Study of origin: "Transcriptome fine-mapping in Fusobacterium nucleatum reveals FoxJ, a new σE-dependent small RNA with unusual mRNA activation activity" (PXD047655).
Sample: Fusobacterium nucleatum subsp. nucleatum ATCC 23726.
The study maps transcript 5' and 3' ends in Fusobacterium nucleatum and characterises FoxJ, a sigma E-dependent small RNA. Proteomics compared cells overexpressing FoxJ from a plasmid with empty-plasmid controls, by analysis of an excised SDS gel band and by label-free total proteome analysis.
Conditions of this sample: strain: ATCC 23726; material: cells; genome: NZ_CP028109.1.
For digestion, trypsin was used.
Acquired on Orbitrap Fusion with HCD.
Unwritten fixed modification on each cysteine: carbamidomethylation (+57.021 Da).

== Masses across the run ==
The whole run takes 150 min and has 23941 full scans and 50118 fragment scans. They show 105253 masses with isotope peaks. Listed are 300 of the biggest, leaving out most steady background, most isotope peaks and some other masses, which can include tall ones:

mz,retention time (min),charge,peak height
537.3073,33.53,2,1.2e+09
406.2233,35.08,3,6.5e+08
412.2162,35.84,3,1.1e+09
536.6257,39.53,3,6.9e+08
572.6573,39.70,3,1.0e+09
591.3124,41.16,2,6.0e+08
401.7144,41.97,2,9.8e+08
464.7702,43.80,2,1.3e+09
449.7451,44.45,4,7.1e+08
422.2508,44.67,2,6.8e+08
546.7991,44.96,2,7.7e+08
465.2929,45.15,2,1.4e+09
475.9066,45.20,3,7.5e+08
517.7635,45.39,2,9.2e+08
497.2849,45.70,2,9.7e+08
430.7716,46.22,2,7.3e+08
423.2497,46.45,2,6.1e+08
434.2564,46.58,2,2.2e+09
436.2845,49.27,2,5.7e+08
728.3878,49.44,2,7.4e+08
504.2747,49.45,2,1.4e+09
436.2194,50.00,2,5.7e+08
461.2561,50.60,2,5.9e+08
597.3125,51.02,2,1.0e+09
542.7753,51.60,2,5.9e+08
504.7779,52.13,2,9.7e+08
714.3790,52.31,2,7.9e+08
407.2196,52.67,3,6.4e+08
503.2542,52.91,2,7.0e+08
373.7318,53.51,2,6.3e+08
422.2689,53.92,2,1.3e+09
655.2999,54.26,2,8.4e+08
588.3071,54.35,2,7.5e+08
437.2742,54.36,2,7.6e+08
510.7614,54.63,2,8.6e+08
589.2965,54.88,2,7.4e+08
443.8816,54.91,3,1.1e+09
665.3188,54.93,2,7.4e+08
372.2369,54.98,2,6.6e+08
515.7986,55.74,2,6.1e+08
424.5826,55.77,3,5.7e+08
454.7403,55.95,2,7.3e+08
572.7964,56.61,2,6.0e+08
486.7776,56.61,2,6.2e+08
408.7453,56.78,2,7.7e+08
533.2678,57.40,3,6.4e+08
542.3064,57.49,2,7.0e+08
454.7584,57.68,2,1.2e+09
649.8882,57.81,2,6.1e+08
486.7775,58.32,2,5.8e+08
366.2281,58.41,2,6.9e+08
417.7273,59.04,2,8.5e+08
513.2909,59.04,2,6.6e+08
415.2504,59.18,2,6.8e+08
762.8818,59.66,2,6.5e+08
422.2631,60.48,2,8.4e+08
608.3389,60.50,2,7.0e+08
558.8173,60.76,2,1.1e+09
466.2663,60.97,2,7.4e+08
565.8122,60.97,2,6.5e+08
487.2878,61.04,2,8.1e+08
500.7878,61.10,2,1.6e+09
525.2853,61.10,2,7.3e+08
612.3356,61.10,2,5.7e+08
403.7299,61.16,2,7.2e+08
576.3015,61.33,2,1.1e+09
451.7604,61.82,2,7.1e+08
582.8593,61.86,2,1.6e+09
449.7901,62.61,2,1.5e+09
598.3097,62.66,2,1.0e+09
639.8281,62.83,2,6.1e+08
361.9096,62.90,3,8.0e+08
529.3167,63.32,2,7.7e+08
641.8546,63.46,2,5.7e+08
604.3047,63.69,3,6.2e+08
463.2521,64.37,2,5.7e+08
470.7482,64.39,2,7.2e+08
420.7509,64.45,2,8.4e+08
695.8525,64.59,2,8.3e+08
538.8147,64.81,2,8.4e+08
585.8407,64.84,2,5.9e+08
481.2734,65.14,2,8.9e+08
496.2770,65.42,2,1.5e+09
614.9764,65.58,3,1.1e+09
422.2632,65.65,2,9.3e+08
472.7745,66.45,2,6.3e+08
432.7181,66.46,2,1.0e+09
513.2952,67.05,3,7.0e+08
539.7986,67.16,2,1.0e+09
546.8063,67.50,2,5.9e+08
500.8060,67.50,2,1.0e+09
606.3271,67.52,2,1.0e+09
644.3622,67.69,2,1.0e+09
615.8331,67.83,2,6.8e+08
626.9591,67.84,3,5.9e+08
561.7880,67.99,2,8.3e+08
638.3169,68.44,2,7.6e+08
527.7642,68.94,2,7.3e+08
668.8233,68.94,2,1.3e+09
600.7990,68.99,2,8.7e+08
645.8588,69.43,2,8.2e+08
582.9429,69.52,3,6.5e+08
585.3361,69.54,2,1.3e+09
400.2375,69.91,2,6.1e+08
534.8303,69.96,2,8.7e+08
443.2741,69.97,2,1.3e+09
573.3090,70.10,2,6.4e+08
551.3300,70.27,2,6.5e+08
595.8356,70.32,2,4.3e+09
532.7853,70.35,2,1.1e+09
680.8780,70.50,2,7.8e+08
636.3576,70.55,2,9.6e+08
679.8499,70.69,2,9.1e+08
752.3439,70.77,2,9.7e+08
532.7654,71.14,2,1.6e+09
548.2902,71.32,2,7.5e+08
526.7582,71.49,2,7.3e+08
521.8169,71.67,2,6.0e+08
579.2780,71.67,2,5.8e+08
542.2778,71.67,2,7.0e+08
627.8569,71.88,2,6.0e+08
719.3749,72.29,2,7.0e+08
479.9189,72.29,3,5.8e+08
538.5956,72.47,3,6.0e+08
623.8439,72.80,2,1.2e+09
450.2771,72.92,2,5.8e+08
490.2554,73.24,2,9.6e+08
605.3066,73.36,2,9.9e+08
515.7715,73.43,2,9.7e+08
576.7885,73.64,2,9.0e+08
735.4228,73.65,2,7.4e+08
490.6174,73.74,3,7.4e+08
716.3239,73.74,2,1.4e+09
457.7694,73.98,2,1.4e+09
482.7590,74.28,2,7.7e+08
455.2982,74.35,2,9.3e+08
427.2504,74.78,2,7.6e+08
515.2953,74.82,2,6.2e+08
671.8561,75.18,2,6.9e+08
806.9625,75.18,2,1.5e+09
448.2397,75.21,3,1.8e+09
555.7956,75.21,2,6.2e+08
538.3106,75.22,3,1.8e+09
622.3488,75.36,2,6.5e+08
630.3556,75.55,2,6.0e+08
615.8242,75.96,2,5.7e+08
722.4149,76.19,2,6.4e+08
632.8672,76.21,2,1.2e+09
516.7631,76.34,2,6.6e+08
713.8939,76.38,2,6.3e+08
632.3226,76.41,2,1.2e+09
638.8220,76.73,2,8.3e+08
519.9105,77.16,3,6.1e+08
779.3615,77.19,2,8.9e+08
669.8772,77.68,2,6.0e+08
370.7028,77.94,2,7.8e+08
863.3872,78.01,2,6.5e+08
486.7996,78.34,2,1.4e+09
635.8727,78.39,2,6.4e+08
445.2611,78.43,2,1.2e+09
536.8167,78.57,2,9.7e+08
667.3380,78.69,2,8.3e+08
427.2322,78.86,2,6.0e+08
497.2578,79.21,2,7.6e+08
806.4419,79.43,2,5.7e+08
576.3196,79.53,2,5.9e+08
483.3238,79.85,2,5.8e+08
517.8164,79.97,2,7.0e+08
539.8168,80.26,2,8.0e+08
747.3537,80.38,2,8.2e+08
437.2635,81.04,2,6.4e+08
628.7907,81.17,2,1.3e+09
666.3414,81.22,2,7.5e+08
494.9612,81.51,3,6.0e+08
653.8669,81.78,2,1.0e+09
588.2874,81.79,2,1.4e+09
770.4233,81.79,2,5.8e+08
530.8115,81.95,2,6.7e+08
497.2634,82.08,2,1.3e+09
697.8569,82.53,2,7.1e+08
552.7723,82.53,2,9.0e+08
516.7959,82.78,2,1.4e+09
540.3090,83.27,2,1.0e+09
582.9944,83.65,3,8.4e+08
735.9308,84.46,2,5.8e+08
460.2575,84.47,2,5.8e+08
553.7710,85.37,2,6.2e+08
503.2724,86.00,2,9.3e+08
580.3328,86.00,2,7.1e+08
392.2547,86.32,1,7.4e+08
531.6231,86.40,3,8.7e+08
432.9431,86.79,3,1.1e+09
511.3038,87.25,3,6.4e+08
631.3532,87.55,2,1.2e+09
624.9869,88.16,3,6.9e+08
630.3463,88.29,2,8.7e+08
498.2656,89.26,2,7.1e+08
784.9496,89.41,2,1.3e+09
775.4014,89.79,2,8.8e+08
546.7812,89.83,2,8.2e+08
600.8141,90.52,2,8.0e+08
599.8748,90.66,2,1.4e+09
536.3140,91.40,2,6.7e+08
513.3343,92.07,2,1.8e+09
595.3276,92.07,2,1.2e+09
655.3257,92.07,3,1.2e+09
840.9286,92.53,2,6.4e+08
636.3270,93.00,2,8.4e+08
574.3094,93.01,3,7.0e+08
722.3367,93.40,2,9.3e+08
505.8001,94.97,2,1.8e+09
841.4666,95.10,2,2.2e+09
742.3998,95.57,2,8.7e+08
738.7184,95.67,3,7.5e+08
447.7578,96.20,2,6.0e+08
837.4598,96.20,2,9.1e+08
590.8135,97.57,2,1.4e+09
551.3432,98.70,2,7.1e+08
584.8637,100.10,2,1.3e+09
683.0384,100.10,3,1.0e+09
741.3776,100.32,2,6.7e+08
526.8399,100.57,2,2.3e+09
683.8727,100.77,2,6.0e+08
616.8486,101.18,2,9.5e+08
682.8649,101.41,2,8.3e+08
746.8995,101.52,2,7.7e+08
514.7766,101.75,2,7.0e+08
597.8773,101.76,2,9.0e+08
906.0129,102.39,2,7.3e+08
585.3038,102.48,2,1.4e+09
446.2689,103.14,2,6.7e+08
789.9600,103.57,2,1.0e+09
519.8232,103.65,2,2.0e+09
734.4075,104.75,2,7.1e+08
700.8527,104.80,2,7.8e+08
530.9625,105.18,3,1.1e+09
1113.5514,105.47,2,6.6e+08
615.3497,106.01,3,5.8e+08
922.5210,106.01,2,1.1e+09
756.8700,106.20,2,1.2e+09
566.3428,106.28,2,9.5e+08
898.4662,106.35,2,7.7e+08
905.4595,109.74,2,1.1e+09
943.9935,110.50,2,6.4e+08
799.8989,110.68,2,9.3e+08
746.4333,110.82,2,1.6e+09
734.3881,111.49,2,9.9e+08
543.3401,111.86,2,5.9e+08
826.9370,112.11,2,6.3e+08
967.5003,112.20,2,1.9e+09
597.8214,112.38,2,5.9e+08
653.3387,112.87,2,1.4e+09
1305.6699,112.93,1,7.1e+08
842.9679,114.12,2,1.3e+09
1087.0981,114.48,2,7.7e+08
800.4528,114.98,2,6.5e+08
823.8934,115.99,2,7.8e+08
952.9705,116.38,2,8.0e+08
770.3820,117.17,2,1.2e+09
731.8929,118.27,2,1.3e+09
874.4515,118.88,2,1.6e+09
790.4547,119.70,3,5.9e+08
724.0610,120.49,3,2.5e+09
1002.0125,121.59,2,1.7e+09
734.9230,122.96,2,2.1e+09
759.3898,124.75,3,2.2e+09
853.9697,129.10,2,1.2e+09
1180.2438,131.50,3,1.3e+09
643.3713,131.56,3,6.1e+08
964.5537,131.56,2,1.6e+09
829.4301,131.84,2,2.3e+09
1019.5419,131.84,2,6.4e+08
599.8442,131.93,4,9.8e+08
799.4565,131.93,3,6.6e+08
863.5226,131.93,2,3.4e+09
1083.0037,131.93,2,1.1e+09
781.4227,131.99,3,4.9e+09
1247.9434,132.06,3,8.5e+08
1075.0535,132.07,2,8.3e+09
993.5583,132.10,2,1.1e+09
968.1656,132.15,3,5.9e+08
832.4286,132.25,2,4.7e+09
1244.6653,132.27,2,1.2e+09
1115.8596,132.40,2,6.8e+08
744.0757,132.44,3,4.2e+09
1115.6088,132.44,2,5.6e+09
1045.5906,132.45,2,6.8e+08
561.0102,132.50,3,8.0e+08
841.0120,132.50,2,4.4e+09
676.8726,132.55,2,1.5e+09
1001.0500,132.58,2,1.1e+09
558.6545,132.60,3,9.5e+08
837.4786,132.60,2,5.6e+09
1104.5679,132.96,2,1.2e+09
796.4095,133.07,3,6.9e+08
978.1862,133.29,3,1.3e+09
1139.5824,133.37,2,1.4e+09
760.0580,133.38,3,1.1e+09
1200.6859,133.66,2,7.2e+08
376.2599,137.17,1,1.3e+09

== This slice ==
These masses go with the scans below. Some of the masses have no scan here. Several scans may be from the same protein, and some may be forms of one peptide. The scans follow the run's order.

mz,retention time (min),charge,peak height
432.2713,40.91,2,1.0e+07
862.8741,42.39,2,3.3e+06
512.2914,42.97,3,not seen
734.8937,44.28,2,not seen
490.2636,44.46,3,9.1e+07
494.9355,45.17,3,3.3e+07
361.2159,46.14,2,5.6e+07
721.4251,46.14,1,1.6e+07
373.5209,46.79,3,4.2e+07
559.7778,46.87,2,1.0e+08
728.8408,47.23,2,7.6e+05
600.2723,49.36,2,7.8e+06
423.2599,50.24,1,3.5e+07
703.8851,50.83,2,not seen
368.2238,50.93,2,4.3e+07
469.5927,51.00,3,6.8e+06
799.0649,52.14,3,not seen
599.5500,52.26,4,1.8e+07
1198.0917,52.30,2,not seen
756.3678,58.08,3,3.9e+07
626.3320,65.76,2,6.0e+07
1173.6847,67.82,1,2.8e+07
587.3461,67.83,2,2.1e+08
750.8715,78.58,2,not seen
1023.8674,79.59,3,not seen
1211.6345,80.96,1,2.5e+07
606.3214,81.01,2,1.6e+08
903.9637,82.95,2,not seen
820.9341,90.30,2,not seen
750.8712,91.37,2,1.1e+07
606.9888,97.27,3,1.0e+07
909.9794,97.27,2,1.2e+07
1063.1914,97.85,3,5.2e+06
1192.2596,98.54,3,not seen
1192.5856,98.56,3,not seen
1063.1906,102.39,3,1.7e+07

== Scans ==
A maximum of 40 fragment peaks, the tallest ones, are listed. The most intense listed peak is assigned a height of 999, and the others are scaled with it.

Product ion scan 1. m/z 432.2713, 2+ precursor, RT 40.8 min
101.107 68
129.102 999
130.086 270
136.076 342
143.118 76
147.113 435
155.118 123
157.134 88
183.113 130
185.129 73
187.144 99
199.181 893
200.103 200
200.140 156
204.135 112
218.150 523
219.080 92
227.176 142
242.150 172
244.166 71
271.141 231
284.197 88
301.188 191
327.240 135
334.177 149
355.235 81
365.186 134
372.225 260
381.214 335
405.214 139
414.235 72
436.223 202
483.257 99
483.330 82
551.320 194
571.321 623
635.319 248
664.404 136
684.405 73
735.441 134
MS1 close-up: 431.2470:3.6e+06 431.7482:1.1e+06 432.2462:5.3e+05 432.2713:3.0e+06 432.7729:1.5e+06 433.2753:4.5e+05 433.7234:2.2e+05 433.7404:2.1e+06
Top candidate: KAIGIYAK [firm]
Protein: Outer membrane autotransporter barrel domain protein (HMPREF0397_1639, D5REK4)
Marked peaks: a1 = 101.107, y1-H2O = 129.102, y1-NH3 = 130.086, immonium Y = 136.076, y1 = 147.113, b2-NH3 = 183.113, b2 = 200.140, y2 = 218.150, internal-AIG = 242.150, internal-IGI = 284.197, internal-GIY = 334.177, internal-AIGI = 355.235, y3 = 381.214, internal-GIYA = 405.214, b5 = 483.330, y5 = 551.320, y6 = 664.404, y7 = 735.441

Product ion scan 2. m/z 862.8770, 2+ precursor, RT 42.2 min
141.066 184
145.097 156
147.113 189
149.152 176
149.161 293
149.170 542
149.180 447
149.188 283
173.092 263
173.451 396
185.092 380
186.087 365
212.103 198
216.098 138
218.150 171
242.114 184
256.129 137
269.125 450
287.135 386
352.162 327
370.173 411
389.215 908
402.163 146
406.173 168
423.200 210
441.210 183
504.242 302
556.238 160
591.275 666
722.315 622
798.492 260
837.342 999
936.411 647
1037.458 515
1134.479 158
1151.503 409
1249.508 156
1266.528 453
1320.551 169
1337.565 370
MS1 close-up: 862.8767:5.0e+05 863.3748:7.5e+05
Top candidate: GGATTADNTVDMSDGNAK [firm]
Protein: Outer membrane autotransporter barrel domain protein (HMPREF0397_1639, D5REK4)
Marked peaks: internal-AT-CO = 145.097, y1 = 147.113, internal-AT = 173.092, b3 = 186.087, internal-NT = 216.098, y2 = 218.150, b4-H2O = 269.125, b4 = 287.135, b5-H2O = 370.173, y4 = 389.215, internal-TADN = 402.163, b6-H2O = 441.210, y5 = 504.242, b7-H2O = 556.238, y6 = 591.275, y7 = 722.315, y8 = 837.342, y9 = 936.411, y10 = 1037.458, b12 = 1134.479, y11 = 1151.503, y12-NH3 = 1249.508, y12 = 1266.528, y13-NH3 = 1320.551, y13 = 1337.565

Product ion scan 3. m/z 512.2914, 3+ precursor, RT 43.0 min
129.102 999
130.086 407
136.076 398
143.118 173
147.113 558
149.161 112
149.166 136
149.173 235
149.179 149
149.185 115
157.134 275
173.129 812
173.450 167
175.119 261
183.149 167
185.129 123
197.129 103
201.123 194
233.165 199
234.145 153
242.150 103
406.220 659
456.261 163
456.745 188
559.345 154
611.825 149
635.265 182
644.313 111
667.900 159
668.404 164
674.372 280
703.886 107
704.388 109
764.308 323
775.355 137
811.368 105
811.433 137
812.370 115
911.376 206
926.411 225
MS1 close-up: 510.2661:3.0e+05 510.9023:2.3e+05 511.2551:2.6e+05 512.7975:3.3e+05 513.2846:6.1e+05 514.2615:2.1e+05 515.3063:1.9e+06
Top candidate: KAIGIYAK(+14.02)NVDNSK [speculative]
Protein: Outer membrane autotransporter barrel domain protein (HMPREF0397_1639, D5REK4), if the peptide is right
Marked peaks: y1-H2O = 129.102, y1-NH3 = 130.086, immonium Y = 136.076, y1 = 147.113, b5-H2O++ = 233.165, y2 = 234.145, internal-AIG = 242.150, y11++ = 611.825, y13++ = 703.886, y13++ isotope = 704.388

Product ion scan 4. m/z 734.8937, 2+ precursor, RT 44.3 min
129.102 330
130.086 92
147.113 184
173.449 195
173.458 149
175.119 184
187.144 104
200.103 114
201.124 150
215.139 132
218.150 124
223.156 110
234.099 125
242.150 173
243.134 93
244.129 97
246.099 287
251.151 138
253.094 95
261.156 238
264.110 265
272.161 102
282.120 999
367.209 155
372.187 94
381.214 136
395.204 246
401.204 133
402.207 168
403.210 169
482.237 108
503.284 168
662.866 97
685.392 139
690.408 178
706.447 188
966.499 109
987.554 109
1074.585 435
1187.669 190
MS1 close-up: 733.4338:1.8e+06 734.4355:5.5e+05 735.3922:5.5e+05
Top candidate: GSHLSGGKLELENK [firm]
Protein: Outer membrane autotransporter barrel domain protein (HMPREF0397_1639, D5REK4)
Marked peaks: y1-H2O = 129.102, y1-NH3 = 130.086, y1 = 147.113, internal-LS = 201.124, internal-LE-CO = 215.139, internal-HL-CO = 223.156, internal-LE = 243.134, y2-NH3 = 244.129, internal-HL = 251.151, y2 = 261.156, b3-H2O = 264.110, b3 = 282.120, a4 = 367.209, y3-H2O = 372.187, b4 = 395.204, b5 = 482.237, y4 = 503.284, y12++ = 662.866, b10 = 966.499, y9 = 987.554, y10 = 1074.585, y11 = 1187.669

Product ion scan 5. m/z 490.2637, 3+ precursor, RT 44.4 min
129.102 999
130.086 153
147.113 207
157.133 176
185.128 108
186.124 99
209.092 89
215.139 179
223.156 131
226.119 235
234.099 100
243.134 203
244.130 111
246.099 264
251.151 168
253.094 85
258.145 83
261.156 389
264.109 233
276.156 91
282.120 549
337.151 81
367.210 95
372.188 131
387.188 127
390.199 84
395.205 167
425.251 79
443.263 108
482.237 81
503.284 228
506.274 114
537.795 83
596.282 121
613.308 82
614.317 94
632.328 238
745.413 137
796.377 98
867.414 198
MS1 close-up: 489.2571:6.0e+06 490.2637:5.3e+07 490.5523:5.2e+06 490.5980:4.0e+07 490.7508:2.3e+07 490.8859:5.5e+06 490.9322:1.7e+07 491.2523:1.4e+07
The same neutral mass as scan 4, in a different charge state and at about the same time. Recurring here: scan 4's b3, b4, b5, y1, y2 and y4.
Top candidate: GSHLSGGKLELENK [firm]
Protein: Outer membrane autotransporter barrel domain protein (HMPREF0397_1639, D5REK4)
Marked peaks: y1-H2O = 129.102, y1-NH3 = 130.086, y1 = 147.113, internal-GK = 186.124, internal-LE-CO = 215.139, internal-HL-CO = 223.156, internal-LE = 243.134, y2-NH3 = 244.130, internal-HL = 251.151, internal-LSG = 258.145, y2 = 261.156, b3-H2O = 264.109, b3 = 282.120, a4 = 367.210, y3-H2O = 372.188, y3 = 390.199, b4 = 395.205, b5 = 482.237, y4 = 503.284, y10++ = 537.795, b7 = 596.282, y5-H2O = 614.317, y5 = 632.328, y6 = 745.413

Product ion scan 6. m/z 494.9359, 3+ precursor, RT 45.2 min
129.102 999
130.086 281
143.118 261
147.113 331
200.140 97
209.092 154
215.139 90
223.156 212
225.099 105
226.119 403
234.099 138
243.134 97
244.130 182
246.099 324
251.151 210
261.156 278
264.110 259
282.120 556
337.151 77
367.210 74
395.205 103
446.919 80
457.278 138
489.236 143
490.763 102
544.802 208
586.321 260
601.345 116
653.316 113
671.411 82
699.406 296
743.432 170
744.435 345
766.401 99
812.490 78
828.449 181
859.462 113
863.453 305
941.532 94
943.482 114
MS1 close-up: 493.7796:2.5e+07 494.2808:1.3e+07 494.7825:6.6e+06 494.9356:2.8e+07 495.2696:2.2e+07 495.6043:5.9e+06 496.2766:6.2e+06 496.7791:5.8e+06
Top candidate: GSHLSGGK(+14.02)LELENK [speculative] or GSHLSGGKLE(+14.02)LENK [speculative]
Too few site-determining ions to place the modification firmly.
Protein: Outer membrane autotransporter barrel domain protein (HMPREF0397_1639, D5REK4), if the peptide is right
Marked peaks for the first candidate: y1-H2O = 129.102, y1-NH3 = 130.086, y1 = 147.113, y2-NH3 = 244.130, y2 = 261.156, b3-H2O = 264.110, b3 = 282.120, a4 = 367.210, b4 = 395.205, y12+++ = 446.919, b10++ = 490.763, y10++ = 544.802, y11++ = 601.345

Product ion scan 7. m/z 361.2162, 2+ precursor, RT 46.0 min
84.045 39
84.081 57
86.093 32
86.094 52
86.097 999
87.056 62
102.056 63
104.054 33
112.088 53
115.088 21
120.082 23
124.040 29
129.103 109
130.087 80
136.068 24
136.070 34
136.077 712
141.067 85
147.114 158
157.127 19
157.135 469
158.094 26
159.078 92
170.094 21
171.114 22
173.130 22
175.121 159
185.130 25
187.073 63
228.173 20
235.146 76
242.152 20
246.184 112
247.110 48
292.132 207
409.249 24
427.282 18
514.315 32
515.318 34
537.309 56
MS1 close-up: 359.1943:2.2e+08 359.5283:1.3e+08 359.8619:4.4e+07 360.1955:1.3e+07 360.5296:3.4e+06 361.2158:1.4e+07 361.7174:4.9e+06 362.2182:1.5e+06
Top candidate: AIGAYVK [firm]
Protein: Outer membrane autotransporter barrel domain protein (HMPREF0397_1639, D5REK4)
Marked peaks: immonium K-NH3 = 84.081, immonium L/I = 86.097, y1-H2O = 129.103, y1-NH3 = 130.087, immonium Y = 136.077, y1 = 147.114, a2 = 157.135, internal-IG = 171.114, b2 = 185.130, y2-H2O = 228.173, b3 = 242.152, y2 = 246.184, internal-GAY = 292.132, y3 = 409.249, y5 = 537.309

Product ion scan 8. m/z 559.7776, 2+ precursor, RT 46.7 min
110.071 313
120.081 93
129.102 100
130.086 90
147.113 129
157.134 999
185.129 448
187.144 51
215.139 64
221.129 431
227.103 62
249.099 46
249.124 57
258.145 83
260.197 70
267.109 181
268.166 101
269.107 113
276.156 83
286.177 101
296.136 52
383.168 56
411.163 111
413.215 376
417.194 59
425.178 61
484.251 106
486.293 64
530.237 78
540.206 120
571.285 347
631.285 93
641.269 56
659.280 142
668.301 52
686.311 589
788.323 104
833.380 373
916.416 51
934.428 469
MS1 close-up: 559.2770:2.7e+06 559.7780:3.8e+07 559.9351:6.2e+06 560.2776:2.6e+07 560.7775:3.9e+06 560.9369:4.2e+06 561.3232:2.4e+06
Top candidate: ALTFDSAHEK [firm]
Protein: Outer membrane autotransporter barrel domain protein (HMPREF0397_1639, D5REK4)
Marked peaks: immonium H = 110.071, immonium F = 120.081, y1-H2O = 129.102, y1-NH3 = 130.086, y1 = 147.113, a2 = 157.134, b2 = 185.129, internal-LT-CO = 187.144, internal-LT = 215.139, internal-TF-CO = 221.129, internal-HE-H2O = 249.099, internal-TF = 249.124, y2-H2O = 258.145, internal-HE = 267.109, b3-H2O = 268.166, y2 = 276.156, b3 = 286.177, internal-SAH = 296.136, internal-DSAH = 411.163, y3 = 413.215, y7++ = 417.194, internal-SAHE = 425.178, y4 = 484.251, y5 = 571.285, y6-H2O = 668.301, y6 = 686.311, y7 = 833.380, y8-H2O = 916.416, y8 = 934.428

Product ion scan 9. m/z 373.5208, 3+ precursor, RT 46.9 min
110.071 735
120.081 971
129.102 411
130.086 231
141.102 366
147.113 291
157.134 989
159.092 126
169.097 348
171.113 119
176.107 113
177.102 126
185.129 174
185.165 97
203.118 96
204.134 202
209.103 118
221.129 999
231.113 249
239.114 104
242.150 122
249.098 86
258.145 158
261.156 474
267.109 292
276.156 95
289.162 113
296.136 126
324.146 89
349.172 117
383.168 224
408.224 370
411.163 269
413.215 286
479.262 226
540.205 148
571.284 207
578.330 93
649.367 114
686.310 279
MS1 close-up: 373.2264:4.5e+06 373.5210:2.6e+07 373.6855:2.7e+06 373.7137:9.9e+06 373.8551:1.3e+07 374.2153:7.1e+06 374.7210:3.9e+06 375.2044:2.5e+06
The same neutral mass as scan 8, at another charge and at about the same time. Shared peaks include scan 8's b2, y1, y2, y3, y5 and y6.
Top candidate: ALTFDSAHEK [firm]
Protein: Outer membrane autotransporter barrel domain protein (HMPREF0397_1639, D5REK4)
Marked peaks: immonium H = 110.071, immonium F = 120.081, y1-H2O = 129.102, y1-NH3 = 130.086, y1 = 147.113, a2 = 157.134, b2 = 185.129, internal-AH = 209.103, internal-HE-CO = 239.114, internal-HE-H2O = 249.098, y2-H2O = 258.145, internal-HE = 267.109, y2 = 276.156, internal-SAH = 296.136, internal-DSAH = 411.163, y3 = 413.215, y5 = 571.284, y6 = 686.310

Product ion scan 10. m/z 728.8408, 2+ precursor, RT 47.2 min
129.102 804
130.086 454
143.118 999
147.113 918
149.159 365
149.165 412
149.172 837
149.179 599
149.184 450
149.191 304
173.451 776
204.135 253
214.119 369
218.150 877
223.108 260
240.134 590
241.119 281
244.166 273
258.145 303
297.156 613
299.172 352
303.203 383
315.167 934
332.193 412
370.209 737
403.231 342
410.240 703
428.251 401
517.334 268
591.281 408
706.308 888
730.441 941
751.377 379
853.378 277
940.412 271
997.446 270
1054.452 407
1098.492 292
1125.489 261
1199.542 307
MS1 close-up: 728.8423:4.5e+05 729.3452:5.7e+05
Top candidate: unidentified

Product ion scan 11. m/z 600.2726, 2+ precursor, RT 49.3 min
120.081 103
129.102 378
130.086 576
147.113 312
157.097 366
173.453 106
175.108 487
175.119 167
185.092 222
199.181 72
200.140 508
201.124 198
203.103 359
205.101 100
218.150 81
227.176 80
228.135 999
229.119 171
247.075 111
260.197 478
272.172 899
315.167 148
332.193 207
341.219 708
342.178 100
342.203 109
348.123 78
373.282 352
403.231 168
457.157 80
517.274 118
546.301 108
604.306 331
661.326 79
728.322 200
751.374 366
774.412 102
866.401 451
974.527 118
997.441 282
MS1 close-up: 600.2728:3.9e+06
Top candidate: TTMDFSNANAK [firm]
Protein: Outer membrane autotransporter barrel domain protein (HMPREF0397_1639, D5REK4)
Marked peaks: immonium F = 120.081, y1-H2O = 129.102, y1-NH3 = 130.086, y1 = 147.113, a2 = 175.108, b2-H2O = 185.092, y2-H2O = 200.140, y2-NH3 = 201.124, b2 = 203.103, y2 = 218.150, internal-MD = 247.075, y3-NH3 = 315.167, y3 = 332.193, internal-TMD = 348.123, y4 = 403.231, y5 = 517.274, y6 = 604.306, y7 = 751.374, y8 = 866.401, y9 = 997.441

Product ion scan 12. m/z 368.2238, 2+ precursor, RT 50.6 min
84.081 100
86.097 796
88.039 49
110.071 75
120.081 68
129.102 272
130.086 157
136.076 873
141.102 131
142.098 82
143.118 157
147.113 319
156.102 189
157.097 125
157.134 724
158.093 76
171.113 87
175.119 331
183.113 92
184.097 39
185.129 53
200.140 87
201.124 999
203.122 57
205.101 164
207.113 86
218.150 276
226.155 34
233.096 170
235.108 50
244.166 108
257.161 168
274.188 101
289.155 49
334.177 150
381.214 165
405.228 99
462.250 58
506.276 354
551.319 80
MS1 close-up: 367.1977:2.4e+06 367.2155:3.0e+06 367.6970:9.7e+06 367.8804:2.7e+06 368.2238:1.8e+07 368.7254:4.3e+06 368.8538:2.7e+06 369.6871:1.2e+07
Top candidate: AIGIYAK [speculative] or ALGIYAK [speculative]
The I/L forms fit the peaks equally well.
Protein: Outer membrane autotransporter barrel domain protein (HMPREF0397_1639, D5REK4), if the peptide is right
Marked peaks for the first candidate: immonium K-NH3 = 84.081, immonium L/I = 86.097, y1-H2O = 129.102, y1-NH3 = 130.086, immonium Y = 136.076, internal-IG-CO = 143.118, y1 = 147.113, a2 = 157.134, internal-IG = 171.113, b2 = 185.129, y2-H2O = 200.140, y2-NH3 = 201.124, internal-YA-CO = 207.113, y2 = 218.150, internal-YA = 235.108, internal-GIY = 334.177, y3 = 381.214, y5 = 551.319

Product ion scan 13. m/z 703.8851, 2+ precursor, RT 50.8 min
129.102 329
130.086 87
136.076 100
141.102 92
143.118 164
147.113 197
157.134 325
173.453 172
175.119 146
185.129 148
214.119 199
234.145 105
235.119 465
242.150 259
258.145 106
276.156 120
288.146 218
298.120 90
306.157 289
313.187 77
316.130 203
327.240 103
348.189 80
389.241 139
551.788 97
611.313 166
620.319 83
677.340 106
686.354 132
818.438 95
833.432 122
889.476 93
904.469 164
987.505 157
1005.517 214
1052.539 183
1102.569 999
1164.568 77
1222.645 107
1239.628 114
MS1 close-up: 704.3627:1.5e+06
Top candidate: AIGIYAK(+14.02)NVDNSK [fair] or AIGIYAKNVD(+14.02)NSK [speculative]
Too few site-determining ions to place the modification firmly.
Protein: Outer membrane autotransporter barrel domain protein (HMPREF0397_1639, D5REK4)
Marked peaks for the first candidate: y1-H2O = 129.102, y1-NH3 = 130.086, immonium Y = 136.076, y1 = 147.113, a2 = 157.134, b2 = 185.129, y2 = 234.145, b3 = 242.150, y3 = 348.189, y7 = 818.438, y8 = 889.476, y9 = 1052.539, y11 = 1222.645

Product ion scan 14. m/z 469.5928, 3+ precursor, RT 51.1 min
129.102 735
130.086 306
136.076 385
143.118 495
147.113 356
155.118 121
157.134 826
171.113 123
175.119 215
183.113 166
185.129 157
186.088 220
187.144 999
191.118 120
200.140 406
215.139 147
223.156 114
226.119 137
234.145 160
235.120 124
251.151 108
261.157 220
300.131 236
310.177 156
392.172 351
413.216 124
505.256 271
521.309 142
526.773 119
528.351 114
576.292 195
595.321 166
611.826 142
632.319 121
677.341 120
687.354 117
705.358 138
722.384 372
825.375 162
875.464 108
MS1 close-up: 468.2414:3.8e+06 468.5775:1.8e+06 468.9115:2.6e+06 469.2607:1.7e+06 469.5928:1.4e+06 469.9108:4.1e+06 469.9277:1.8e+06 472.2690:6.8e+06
Top candidate: AIGIYAK(+14.02)NVDNSK [speculative] or AIGIYAKNVD(+14.02)NSK [speculative]
Too few site-determining ions to place the modification firmly.
Protein: Outer membrane autotransporter barrel domain protein (HMPREF0397_1639, D5REK4), if the peptide is right
Marked peaks for the first candidate: y1-H2O = 129.102, y1-NH3 = 130.086, immonium Y = 136.076, y1 = 147.113, a2 = 157.134, b2 = 185.129, y2 = 234.145, y9++ = 526.773, y11++ = 611.826

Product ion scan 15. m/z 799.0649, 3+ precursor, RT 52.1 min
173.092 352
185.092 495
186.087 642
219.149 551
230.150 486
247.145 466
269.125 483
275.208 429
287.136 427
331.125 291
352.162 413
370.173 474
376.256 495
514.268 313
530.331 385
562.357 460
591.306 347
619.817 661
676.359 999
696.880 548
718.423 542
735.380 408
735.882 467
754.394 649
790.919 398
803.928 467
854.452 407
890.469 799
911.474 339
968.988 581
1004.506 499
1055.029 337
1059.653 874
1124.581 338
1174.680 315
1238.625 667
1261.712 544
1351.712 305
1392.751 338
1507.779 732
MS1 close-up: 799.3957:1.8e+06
Relative to scan 2, the neutral mass is about 670.43 Da heavier. Shared peaks include scan 2's b3 and b4. Shifted by that mass: that scan's y4 to 1059.653 (y10 here), y5 to 1174.680 (y11 here), y6 to 1261.712 (y12 here), y7 to 1392.751 (y13 here), y8 to 1507.779 (y14 here).
Top candidate: GGATTADNTVDMSDGNAK(+14.02)ISVTKK [fair]
Protein: Outer membrane autotransporter barrel domain protein (HMPREF0397_1639, D5REK4), if the peptide is right
Marked peaks: internal-AT = 173.092, b3 = 186.087, internal-TK = 230.150, b4-H2O = 269.125, y2 = 275.208, b4 = 287.136, internal-DNT = 331.125, b5-H2O = 370.173, y3 = 376.256, y10++ = 530.331, y5 = 562.357, y13++ = 696.880, y14++ = 754.394, y15++ = 803.928, y16++ = 854.452, y17++ = 911.474, y18++ = 968.988, y19++ = 1004.506, y20++ = 1055.029, y10 = 1059.653, y11 = 1174.680, y12 = 1261.712, y13 = 1392.751, y14 = 1507.779

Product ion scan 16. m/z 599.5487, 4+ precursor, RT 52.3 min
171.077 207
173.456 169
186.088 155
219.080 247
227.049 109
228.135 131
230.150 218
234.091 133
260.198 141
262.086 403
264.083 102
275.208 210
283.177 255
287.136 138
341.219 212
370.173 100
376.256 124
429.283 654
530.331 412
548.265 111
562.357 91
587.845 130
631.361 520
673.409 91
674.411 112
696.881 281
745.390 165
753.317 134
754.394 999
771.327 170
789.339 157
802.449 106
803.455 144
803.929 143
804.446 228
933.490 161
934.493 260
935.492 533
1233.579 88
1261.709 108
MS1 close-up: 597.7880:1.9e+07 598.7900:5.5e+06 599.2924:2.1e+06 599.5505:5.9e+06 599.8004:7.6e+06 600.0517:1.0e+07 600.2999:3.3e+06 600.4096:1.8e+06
Top candidate: GGATTADNTVDMSDGNAK(+14.02)ISVTKK [speculative]
Protein: Outer membrane autotransporter barrel domain protein (HMPREF0397_1639, D5REK4), if the peptide is right
Marked peaks: b3 = 186.088, internal-MS = 219.080, internal-TK = 230.150, y2 = 275.208, b4 = 287.136, b5-H2O = 370.173, y3 = 376.256, y10++ = 530.331, y5 = 562.357, y11++ = 587.845, y12++ = 631.361, y13++ = 696.881, y14-H2O++ = 745.390, y14++ = 754.394, b9-H2O = 771.327, b9 = 789.339, y15++ = 803.929, y12 = 1261.709

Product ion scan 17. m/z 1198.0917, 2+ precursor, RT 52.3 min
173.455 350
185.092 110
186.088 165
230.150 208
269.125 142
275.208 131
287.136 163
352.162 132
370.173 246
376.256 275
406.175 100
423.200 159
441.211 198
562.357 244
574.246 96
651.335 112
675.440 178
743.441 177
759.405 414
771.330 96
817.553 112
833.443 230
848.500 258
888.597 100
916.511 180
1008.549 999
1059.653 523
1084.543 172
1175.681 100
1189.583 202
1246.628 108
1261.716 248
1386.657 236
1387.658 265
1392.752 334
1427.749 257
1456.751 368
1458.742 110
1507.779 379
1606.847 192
Compared with scan 2, the neutral mass is about 670.43 Da heavier. The peaks in common include that scan's b3 and b4. Moved by the same mass: that scan's y1 to 817.553 (y7 here), y2 to 888.597 (y8 here), y4 to 1059.653 (y10 here), y6 to 1261.716 (y12 here), y7 to 1392.752 (y13 here).
Top candidate: GGATTADNTVDMSDGNAK(+14.02)ISVTKK [good]
Protein: Outer membrane autotransporter barrel domain protein (HMPREF0397_1639, D5REK4)
Marked peaks: b3 = 186.088, internal-TK = 230.150, b4-H2O = 269.125, y2 = 275.208, b4 = 287.136, b5-H2O = 370.173, y3 = 376.256, b6-H2O = 441.211, y5 = 562.357, b7 = 574.246, y6 = 675.440, b9-H2O = 771.330, y7 = 817.553, y8 = 888.597, y10 = 1059.653, precursor-NH3++ = 1189.583, y12 = 1261.716, y13 = 1392.752, y14 = 1507.779, y15 = 1606.847

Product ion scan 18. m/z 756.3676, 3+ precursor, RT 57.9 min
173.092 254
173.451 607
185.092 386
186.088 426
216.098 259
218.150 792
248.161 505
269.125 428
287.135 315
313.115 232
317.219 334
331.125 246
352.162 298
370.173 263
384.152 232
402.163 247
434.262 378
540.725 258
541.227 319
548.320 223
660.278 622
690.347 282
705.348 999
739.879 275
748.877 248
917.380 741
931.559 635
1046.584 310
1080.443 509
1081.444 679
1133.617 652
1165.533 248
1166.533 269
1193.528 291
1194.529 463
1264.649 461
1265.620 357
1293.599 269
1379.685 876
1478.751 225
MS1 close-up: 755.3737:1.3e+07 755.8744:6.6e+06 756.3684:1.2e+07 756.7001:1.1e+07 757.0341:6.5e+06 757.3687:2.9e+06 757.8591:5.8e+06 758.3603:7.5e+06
Top candidate: GGATTADNTVDMSDGNAK(+14.02)ISVTK [speculative]
Protein: Outer membrane autotransporter barrel domain protein (HMPREF0397_1639, D5REK4), if the peptide is right
Marked peaks: b3 = 186.088, y2 = 248.161, b4-H2O = 269.125, b4 = 287.135, internal-DNT-H2O = 313.115, internal-DNT = 331.125, b5-H2O = 370.173, internal-TADN = 402.163, y4 = 434.262, y13++ = 690.347, y14++ = 739.879, y9 = 931.559, y10 = 1046.584, y11 = 1133.617, y12 = 1264.649, y13 = 1379.685, y14 = 1478.751

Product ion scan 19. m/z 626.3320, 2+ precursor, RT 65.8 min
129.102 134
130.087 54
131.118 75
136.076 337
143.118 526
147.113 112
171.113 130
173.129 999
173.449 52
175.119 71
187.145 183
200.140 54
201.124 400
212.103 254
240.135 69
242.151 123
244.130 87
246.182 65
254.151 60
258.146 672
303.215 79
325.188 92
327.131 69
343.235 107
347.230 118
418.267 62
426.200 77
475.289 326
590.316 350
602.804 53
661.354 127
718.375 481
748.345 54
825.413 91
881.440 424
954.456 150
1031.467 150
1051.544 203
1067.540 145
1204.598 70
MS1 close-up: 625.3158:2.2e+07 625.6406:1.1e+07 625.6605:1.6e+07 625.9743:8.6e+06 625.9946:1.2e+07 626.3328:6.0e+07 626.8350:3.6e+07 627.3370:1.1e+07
Top candidate: SIGLYGAN(+0.98)GATVK [firm]
Protein: Outer membrane autotransporter barrel domain protein (HMPREF0397_1639, D5REK4)
Marked peaks: y1-H2O = 129.102, y1-NH3 = 130.087, immonium Y = 136.076, internal-IG-CO = 143.118, y1 = 147.113, internal-IG = 171.113, a2 = 173.129, b2 = 201.124, b3-H2O = 240.135, y2 = 246.182, b3 = 258.146, y3 = 347.230, y4 = 418.267, y5 = 475.289, y6 = 590.316, y7 = 661.354, y8 = 718.375, y9 = 881.440, y11 = 1051.544

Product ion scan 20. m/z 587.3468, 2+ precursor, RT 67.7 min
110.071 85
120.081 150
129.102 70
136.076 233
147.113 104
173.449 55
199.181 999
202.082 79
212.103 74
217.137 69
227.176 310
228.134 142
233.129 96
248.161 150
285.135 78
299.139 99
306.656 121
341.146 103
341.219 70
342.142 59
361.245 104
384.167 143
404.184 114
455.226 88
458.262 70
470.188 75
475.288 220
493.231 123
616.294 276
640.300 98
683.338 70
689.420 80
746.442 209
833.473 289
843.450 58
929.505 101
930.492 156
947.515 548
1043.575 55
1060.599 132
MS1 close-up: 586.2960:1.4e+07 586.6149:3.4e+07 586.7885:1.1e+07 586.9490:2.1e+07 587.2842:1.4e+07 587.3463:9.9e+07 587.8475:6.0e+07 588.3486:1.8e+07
Top candidate: ILNSGTLNLTK [firm]
Protein: Outer membrane autotransporter barrel domain protein (HMPREF0397_1639, D5REK4)
Marked peaks: y1-H2O = 129.102, y1 = 147.113, a2 = 199.181, internal-NS = 202.082, b2 = 227.176, internal-LN = 228.134, y2 = 248.161, b3 = 341.219, y3 = 361.245, y4-NH3 = 458.262, y4 = 475.288, y6 = 689.420, y7 = 746.442, y8 = 833.473, y9-H2O = 929.505, y9-NH3 = 930.492, y9 = 947.515, y10-NH3 = 1043.575, y10 = 1060.599

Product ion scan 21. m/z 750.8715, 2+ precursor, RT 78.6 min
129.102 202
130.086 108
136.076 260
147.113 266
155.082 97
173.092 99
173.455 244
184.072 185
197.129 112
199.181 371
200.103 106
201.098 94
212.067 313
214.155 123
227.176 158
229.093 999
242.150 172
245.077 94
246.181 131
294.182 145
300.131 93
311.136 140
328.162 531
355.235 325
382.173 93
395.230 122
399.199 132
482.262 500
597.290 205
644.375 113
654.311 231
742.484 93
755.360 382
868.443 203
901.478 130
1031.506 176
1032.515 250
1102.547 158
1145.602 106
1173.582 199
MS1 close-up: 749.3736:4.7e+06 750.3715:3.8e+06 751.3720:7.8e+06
Top candidate: NNVAAYITGN(+0.98)STFK [firm]
Protein: Outer membrane autotransporter barrel domain protein (HMPREF0397_1639, D5REK4)
Marked peaks: y1-H2O = 129.102, y1-NH3 = 130.086, immonium Y = 136.076, y1 = 147.113, a2 = 201.098, b2-NH3 = 212.067, b2 = 229.093, internal-VAA = 242.150, y2 = 294.182, b3-NH3 = 311.136, b3 = 328.162, b4-NH3 = 382.173, y3 = 395.230, b4 = 399.199, y4 = 482.262, y5 = 597.290, y6 = 654.311, y7 = 755.360, y8 = 868.443, y9 = 1031.506, y10 = 1102.547, y11 = 1173.582

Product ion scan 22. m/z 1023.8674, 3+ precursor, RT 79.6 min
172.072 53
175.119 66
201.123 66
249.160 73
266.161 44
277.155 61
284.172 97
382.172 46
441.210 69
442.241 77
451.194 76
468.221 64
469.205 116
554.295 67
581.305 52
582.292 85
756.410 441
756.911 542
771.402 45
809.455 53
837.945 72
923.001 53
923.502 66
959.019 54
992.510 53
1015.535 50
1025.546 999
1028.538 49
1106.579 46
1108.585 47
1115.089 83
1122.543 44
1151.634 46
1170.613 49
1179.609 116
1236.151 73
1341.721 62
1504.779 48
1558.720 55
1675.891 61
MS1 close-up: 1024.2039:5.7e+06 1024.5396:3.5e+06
Top candidate: LSGNGGLIEAQNAGIGLYGNK(+14.02)GTVTVEGTHK [tentative]
Protein: Outer membrane autotransporter barrel domain protein (HMPREF0397_1639, D5REK4), if the peptide is right
Marked peaks: b2 = 201.123, y2-H2O = 266.161, y2 = 284.172, y4 = 442.241, b6-H2O = 468.221, b6-NH3 = 469.205, b7-H2O = 581.305, b7-NH3 = 582.292, y7 = 771.402, y16++ = 837.945, y18++ = 923.001, y18++ isotope = 923.502, y20++ = 1015.535, y10 = 1028.538, y22-NH3++ = 1106.579, y22++ = 1115.089, y23-H2O++ = 1170.613, y23++ = 1179.609, y24++ = 1236.151, y13 = 1341.721, y14 = 1504.779

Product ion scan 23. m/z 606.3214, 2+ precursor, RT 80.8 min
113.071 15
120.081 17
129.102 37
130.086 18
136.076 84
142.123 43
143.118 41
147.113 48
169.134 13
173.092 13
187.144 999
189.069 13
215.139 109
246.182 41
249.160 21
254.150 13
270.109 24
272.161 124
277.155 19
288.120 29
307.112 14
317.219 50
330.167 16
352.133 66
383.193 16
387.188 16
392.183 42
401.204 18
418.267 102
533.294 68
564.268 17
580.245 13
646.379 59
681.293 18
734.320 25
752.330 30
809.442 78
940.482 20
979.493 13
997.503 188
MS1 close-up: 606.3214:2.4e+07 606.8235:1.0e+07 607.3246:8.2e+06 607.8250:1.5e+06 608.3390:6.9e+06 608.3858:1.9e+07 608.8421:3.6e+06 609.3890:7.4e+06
Top candidate: TIGMYLDTAVK [firm]
Protein: Outer membrane autotransporter barrel domain protein (HMPREF0397_1639, D5REK4)
Marked peaks: y1-H2O = 129.102, y1-NH3 = 130.086, immonium Y = 136.076, y1 = 147.113, internal-TA = 173.092, a2 = 187.144, internal-GM = 189.069, b2 = 215.139, y2 = 246.182, internal-YL-CO = 249.160, b3-H2O = 254.150, internal-DTA-H2O = 270.109, b3 = 272.161, internal-YL = 277.155, internal-DTA = 288.120, y3 = 317.219, internal-LDT = 330.167, internal-GMY = 352.133, internal-DTAV = 387.188, internal-YLD = 392.183, internal-LDTA = 401.204, y4 = 418.267, y5 = 533.294, y6 = 646.379, y7 = 809.442, y8 = 940.482, y9-H2O = 979.493, y9 = 997.503

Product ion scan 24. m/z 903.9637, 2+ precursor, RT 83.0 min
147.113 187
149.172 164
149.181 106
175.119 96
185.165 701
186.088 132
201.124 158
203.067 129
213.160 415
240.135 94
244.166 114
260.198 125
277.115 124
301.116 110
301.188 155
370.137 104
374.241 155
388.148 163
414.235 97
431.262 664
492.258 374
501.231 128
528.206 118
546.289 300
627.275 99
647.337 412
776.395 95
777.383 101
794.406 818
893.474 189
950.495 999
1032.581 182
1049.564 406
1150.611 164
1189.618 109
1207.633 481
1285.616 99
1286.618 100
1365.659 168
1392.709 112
Top candidate: VLSDGQGTVGVFTDGNLK [firm]
Protein: Outer membrane autotransporter barrel domain protein (HMPREF0397_1639, D5REK4)
Marked peaks: y1 = 147.113, a2 = 185.165, internal-GQ = 186.088, internal-LS = 201.124, internal-SD = 203.067, b2 = 213.160, y2 = 260.198, internal-DGQ = 301.116, y3 = 374.241, internal-SDGQ = 388.148, y4-NH3 = 414.235, y4 = 431.262, y5 = 546.289, y6 = 647.337, y7-H2O = 776.395, y7-NH3 = 777.383, y7 = 794.406, y8 = 893.474, y9 = 950.495, y10 = 1049.564, y11 = 1150.611, y12-H2O = 1189.618, y12 = 1207.633, y14 = 1392.709

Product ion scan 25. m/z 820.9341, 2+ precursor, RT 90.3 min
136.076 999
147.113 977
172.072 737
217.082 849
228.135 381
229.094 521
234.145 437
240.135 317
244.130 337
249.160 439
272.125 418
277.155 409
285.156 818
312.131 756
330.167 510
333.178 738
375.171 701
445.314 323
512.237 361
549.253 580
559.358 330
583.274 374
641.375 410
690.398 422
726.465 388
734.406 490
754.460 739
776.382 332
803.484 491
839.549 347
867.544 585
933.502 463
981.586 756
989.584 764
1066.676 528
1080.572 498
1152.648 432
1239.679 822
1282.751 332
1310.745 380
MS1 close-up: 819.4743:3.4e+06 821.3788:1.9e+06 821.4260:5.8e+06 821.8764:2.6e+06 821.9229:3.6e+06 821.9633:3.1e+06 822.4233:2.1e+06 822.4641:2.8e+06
Top candidate: GNIYLFAQGGSTATLK [good]
Protein: Outer membrane autotransporter barrel domain protein (HMPREF0397_1639, D5REK4)
Marked peaks: immonium Y = 136.076, y1 = 147.113, b2 = 172.072, b3 = 285.156, y8 = 734.406, y10 = 933.502, y11 = 1080.572
Likely also present: MNGVSYSVLMNGLKK, 2+, precursor 820.93. Ions: y4 = 445.314, y5 = 559.358, y6 = 690.398, y7 = 803.484, y9 = 989.584, y10 = 1152.648, y11 = 1239.679

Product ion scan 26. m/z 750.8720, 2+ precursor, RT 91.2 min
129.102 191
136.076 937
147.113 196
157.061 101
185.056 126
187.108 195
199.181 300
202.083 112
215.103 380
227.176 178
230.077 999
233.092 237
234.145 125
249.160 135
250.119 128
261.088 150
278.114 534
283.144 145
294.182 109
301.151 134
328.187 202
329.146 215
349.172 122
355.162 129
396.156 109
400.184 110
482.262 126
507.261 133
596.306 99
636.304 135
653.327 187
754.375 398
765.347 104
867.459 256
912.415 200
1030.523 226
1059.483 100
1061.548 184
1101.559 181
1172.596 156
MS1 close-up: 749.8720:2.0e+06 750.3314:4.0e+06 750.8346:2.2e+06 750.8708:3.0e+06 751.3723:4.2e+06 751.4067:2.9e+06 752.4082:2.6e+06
Same precursor as scan 21, but 13 min later. A modification may sit on another residue here, which would move the fragments between the two sites. The peaks in common include that scan's y1, y2 and y4.
Top candidate: N(+0.98)NVAAYITGNSTFK [tentative] or NN(+0.98)VAAYITGNSTFK [tentative]
Too few site-determining ions to place the modification firmly.
Protein: Outer membrane autotransporter barrel domain protein (HMPREF0397_1639, D5REK4)
Marked peaks for the first candidate: y1-H2O = 129.102, immonium Y = 136.076, y1 = 147.113, a2 = 202.083, b2 = 230.077, y2 = 294.182, a3 = 301.151, b3 = 329.146, b4 = 400.184, y4 = 482.262, y5 = 596.306, y6-NH3 = 636.304, y6 = 653.327, y7 = 754.375, y8 = 867.459, y9 = 1030.523, y10 = 1101.559, y11 = 1172.596

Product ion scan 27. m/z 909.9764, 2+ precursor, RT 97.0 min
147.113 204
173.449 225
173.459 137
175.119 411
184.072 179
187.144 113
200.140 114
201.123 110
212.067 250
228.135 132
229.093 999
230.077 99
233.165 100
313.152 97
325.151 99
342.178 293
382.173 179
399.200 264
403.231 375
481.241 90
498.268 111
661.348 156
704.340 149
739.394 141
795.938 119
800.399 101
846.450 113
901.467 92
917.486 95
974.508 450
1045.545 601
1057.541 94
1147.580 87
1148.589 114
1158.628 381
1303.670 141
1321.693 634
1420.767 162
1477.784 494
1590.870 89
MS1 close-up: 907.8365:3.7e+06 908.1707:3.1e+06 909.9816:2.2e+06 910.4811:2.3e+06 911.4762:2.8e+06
Top candidate: NNIGVYLAGAK(+14.02)WDIDR [good]
Protein: Outer membrane autotransporter barrel domain protein (HMPREF0397_1639, D5REK4)
Marked peaks: y1 = 175.119, internal-NI-CO = 200.140, b2-NH3 = 212.067, internal-NI = 228.135, b2 = 229.093, b3-NH3 = 325.151, b3 = 342.178, b4-NH3 = 382.173, b4 = 399.200, y3 = 403.231, b5-NH3 = 481.241, b5 = 498.268, y11++ = 661.348, y5 = 704.340, y13++ = 739.394, y14++ = 795.938, y6 = 846.450, precursor-NH3++ = 901.467, y7 = 917.486, y8 = 974.508, y9 = 1045.545, y10 = 1158.628, y11 = 1321.693, y12 = 1420.767, y13 = 1477.784, y14 = 1590.870

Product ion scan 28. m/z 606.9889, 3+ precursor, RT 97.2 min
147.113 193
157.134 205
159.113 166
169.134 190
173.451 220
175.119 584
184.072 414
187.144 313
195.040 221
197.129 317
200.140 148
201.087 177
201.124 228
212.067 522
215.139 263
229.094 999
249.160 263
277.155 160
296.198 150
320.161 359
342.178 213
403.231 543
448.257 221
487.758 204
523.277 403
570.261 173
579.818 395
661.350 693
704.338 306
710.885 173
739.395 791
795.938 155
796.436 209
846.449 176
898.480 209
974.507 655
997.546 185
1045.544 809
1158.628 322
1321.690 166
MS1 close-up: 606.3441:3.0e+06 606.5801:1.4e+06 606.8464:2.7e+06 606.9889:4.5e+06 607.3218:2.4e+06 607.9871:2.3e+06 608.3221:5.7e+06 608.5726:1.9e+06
Same neutral mass as scan 27, at another charge and at about the same time. Shared peaks include that scan's y6, y8, y9, y10, y11, y11++, y13++ and y14++.
Top candidate: NNIGVYLAGAK(+14.02)WDIDR [good]
Protein: Outer membrane autotransporter barrel domain protein (HMPREF0397_1639, D5REK4)
Marked peaks: y1 = 175.119, b2-NH3 = 212.067, b2 = 229.094, internal-YL-CO = 249.160, internal-YL = 277.155, internal-GVY = 320.161, b3 = 342.178, y3 = 403.231, y8++ = 487.758, y9++ = 523.277, y10++ = 579.818, y11++ = 661.350, y5 = 704.338, y12++ = 710.885, y13++ = 739.395, y14++ = 795.938, y14++ isotope = 796.436, y6 = 846.449, y8 = 974.507, y9 = 1045.544, y10 = 1158.628, y11 = 1321.690

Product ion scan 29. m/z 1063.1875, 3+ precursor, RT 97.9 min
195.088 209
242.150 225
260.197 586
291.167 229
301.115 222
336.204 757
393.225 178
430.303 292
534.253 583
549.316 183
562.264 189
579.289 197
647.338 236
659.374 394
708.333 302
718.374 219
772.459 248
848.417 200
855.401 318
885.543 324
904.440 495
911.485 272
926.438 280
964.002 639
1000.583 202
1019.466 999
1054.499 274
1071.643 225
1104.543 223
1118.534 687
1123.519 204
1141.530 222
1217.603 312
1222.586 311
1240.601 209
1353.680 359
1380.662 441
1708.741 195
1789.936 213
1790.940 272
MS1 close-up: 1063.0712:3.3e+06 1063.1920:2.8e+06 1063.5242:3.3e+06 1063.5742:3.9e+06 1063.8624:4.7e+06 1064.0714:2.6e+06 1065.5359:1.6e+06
Top candidate: IQLGHPTQNDFESGIGIYVVDGEAINESGK [good]
Protein: Outer membrane autotransporter barrel domain protein (HMPREF0397_1639, D5REK4)
Marked peaks: b2 = 242.150, y3 = 291.167, y5 = 534.253, b5 = 549.316, y6 = 647.338, y7 = 718.374, y9 = 904.440, y10 = 1019.466, b10 = 1104.543, y11 = 1118.534, y12 = 1217.603, b12 = 1380.662
Likely also present: VVHGGEEFAQSVLINDAVLK, 2+, precursor 1063.07. Ions: y2 = 260.197, b3 = 336.204, b4 = 393.225, y4 = 430.303, b6 = 579.289, y6 = 659.374, b7 = 708.333, y7 = 772.459, b8 = 855.401, y8 = 885.543, b9 = 926.438, b10 = 1054.499, y10 = 1071.643, b11 = 1141.530, b12 = 1240.601, b13 = 1353.680, y17 = 1789.936

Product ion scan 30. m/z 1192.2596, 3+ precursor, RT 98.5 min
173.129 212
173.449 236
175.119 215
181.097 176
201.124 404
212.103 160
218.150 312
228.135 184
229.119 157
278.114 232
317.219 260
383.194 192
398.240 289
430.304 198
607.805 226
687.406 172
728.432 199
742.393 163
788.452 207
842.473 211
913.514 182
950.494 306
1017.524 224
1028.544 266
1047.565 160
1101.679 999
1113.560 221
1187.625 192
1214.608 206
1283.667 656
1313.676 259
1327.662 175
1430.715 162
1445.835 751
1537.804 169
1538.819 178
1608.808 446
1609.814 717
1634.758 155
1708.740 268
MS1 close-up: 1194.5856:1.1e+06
Top candidate: VTNKGTINANGEVIGM(+15.99)VVEDNSEGLNDTGAEIVAK [tentative]
Protein: Outer membrane autotransporter barrel domain protein (HMPREF0397_1639, D5REK4), if the peptide is right
Marked peaks: a2 = 173.129, b2 = 201.124, y2 = 218.150, y3 = 317.219, y4 = 430.304, y7 = 687.406, y8 = 788.452, y10 = 1017.524, y12 = 1187.625

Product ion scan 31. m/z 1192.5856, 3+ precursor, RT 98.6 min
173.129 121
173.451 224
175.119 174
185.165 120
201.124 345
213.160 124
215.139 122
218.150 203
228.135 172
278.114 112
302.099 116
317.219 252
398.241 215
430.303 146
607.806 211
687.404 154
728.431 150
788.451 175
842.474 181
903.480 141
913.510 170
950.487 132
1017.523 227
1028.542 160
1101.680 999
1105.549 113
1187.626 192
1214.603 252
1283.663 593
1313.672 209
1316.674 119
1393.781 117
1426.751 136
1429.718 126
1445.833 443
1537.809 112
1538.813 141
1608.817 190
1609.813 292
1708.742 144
Top candidate: VTNKGTINAN(+0.98)GEVIGM(+15.99)VVEDNSEGLNDTGAEIVAK [tentative] or VTN(+0.98)KGTINANGEVIGM(+15.99)VVEDNSEGLNDTGAEIVAK [speculative] or VTNKGTIN(+0.98)ANGEVIGM(+15.99)VVEDNSEGLNDTGAEIVAK [speculative] or VTNKGTINANGEVIGM(+15.99)VVEDN(+0.98)SEGLNDTGAEIVAK [speculative]
Too few site-determining ions to place the modification firmly.
Protein: Outer membrane autotransporter barrel domain protein (HMPREF0397_1639, D5REK4), if the peptide is right
Marked peaks for the first candidate: a2 = 173.129, b2 = 201.124, y2 = 218.150, internal-N(+0.98)GE = 302.099, y3 = 317.219, y4 = 430.303, y7 = 687.404, y8 = 788.451, y9 = 903.480, y10 = 1017.523, y12 = 1187.626, y13 = 1316.674

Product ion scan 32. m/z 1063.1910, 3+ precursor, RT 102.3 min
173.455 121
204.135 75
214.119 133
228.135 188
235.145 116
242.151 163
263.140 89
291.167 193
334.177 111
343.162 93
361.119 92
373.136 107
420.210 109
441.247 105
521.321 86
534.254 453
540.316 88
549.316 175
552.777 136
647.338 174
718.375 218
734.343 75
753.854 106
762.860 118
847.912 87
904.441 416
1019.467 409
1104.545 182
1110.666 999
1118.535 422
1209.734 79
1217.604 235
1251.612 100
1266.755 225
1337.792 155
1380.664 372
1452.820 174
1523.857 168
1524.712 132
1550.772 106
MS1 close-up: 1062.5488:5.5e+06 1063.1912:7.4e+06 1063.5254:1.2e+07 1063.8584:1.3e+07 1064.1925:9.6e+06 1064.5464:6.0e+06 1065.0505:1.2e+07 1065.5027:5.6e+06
Same precursor as scan 29, but 4 min later. Recurring here: scan 29's y3, y5, y6, y7, y9, y10, y11 and y12.
Top candidate: IQLGHPTQNDFESGIGIYVVDGEAINESGK [firm]
Protein: Outer membrane autotransporter barrel domain protein (HMPREF0397_1639, D5REK4)
Marked peaks: y2 = 204.135, internal-IN = 228.135, internal-YV-CO = 235.145, b2 = 242.151, internal-YV = 263.140, y3 = 291.167, internal-GIY = 334.177, internal-DGEA = 373.136, y4 = 420.210, a5 = 521.321, y5 = 534.254, b5 = 549.316, b10++ = 552.777, y6 = 647.338, y7 = 718.375, b13++ = 734.343, b14-H2O++ = 753.854, b14++ = 762.860, b16++ = 847.912, y9 = 904.441, y10 = 1019.467, b10 = 1104.545, y11 = 1118.535, y12 = 1217.604, b11 = 1251.612, b12 = 1380.664, b14 = 1524.712, y15 = 1550.772

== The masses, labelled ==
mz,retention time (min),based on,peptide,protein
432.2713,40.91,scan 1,KAIGIYAK,Outer membrane autotransporter barrel domain protein (D5REK4)
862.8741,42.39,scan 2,GGATTADNTVDMSDGNAK,Outer membrane autotransporter barrel domain protein (D5REK4)
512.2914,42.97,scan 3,KAIGIYAK(+14.02)NVDNSK (only a guess),"Outer membrane autotransporter barrel domain protein (D5REK4), if the peptide is right"
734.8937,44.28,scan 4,GSHLSGGKLELENK,Outer membrane autotransporter barrel domain protein (D5REK4)
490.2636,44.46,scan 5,GSHLSGGKLELENK,Outer membrane autotransporter barrel domain protein (D5REK4)
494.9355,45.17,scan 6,GSHLSGGK(+14.02)LELENK (only a guess),"Outer membrane autotransporter barrel domain protein (D5REK4), if the peptide is right"
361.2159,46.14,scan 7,AIGAYVK,Outer membrane autotransporter barrel domain protein (D5REK4)
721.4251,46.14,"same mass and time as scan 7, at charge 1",AIGAYVK,Outer membrane autotransporter barrel domain protein (D5REK4)
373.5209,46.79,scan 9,ALTFDSAHEK,Outer membrane autotransporter barrel domain protein (D5REK4)
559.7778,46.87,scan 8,ALTFDSAHEK,Outer membrane autotransporter barrel domain protein (D5REK4)
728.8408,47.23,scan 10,no label,-
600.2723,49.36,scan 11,TTMDFSNANAK,Outer membrane autotransporter barrel domain protein (D5REK4)
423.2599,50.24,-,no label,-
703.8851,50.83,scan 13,AIGIYAK(+14.02)NVDNSK (site uncertain),Outer membrane autotransporter barrel domain protein (D5REK4)
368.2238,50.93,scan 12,AIGIYAK (only a guess),"Outer membrane autotransporter barrel domain protein (D5REK4), if the peptide is right"
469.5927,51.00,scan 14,AIGIYAK(+14.02)NVDNSK (only a guess),"Outer membrane autotransporter barrel domain protein (D5REK4), if the peptide is right"
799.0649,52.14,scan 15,GGATTADNTVDMSDGNAK(+14.02)ISVTKK (uncertain),"Outer membrane autotransporter barrel domain protein (D5REK4), if the peptide is right"
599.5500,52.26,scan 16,GGATTADNTVDMSDGNAK(+14.02)ISVTKK (only a guess),"Outer membrane autotransporter barrel domain protein (D5REK4), if the peptide is right"
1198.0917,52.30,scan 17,GGATTADNTVDMSDGNAK(+14.02)ISVTKK,Outer membrane autotransporter barrel domain protein (D5REK4)
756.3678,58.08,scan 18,GGATTADNTVDMSDGNAK(+14.02)ISVTK (only a guess),"Outer membrane autotransporter barrel domain protein (D5REK4), if the peptide is right"
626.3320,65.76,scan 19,SIGLYGAN(+0.98)GATVK,Outer membrane autotransporter barrel domain protein (D5REK4)
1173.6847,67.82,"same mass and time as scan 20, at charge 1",ILNSGTLNLTK,Outer membrane autotransporter barrel domain protein (D5REK4)
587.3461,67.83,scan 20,ILNSGTLNLTK,Outer membrane autotransporter barrel domain protein (D5REK4)
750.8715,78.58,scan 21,NNVAAYITGN(+0.98)STFK,Outer membrane autotransporter barrel domain protein (D5REK4)
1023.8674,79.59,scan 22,LSGNGGLIEAQNAGIGLYGNK(+14.02)GTVTVEGTHK (only a guess),"Outer membrane autotransporter barrel domain protein (D5REK4), if the peptide is right"
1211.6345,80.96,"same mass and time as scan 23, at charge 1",TIGMYLDTAVK,Outer membrane autotransporter barrel domain protein (D5REK4)
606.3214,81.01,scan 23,TIGMYLDTAVK,Outer membrane autotransporter barrel domain protein (D5REK4)
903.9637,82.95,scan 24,VLSDGQGTVGVFTDGNLK,Outer membrane autotransporter barrel domain protein (D5REK4)
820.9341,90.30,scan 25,GNIYLFAQGGSTATLK,Outer membrane autotransporter barrel domain protein (D5REK4)
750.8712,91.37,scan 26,N(+0.98)NVAAYITGNSTFK (site uncertain),Outer membrane autotransporter barrel domain protein (D5REK4)
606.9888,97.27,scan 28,NNIGVYLAGAK(+14.02)WDIDR,Outer membrane autotransporter barrel domain protein (D5REK4)
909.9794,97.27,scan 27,NNIGVYLAGAK(+14.02)WDIDR,Outer membrane autotransporter barrel domain protein (D5REK4)
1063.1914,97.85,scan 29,IQLGHPTQNDFESGIGIYVVDGEAINESGK,Outer membrane autotransporter barrel domain protein (D5REK4)
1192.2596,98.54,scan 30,VTNKGTINANGEVIGM(+15.99)VVEDNSEGLNDTGAEIVAK (uncertain),"Outer membrane autotransporter barrel domain protein (D5REK4), if the peptide is right"
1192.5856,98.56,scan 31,VTNKGTINAN(+0.98)GEVIGM(+15.99)VVEDNSEGLNDTGAEIVAK (uncertain),"Outer membrane autotransporter barrel domain protein (D5REK4), if the peptide is right"
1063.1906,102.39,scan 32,IQLGHPTQNDFESGIGIYVVDGEAINESGK,Outer membrane autotransporter barrel domain protein (D5REK4)

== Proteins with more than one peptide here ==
- Scans 1, 2, 4, 5, 7, 8, 9, 11, 13, 17, 19, 20, 21, 23, 24, 25, 26, 27, 28, 29 and 32: 16 peptides of Outer membrane autotransporter barrel domain protein (HMPREF0397_1639, D5REK4). These scans cover residues 1383-1395, 1398-1450, 1467-1514, 1523-1540, 1586-1599, 1654-1667, 1672-1701, 1776-1782 and 1811-1821 of its 3461 residues. Scans 3, 6, 12, 14, 15, 16, 18, 22, 30 and 31 may belong here too.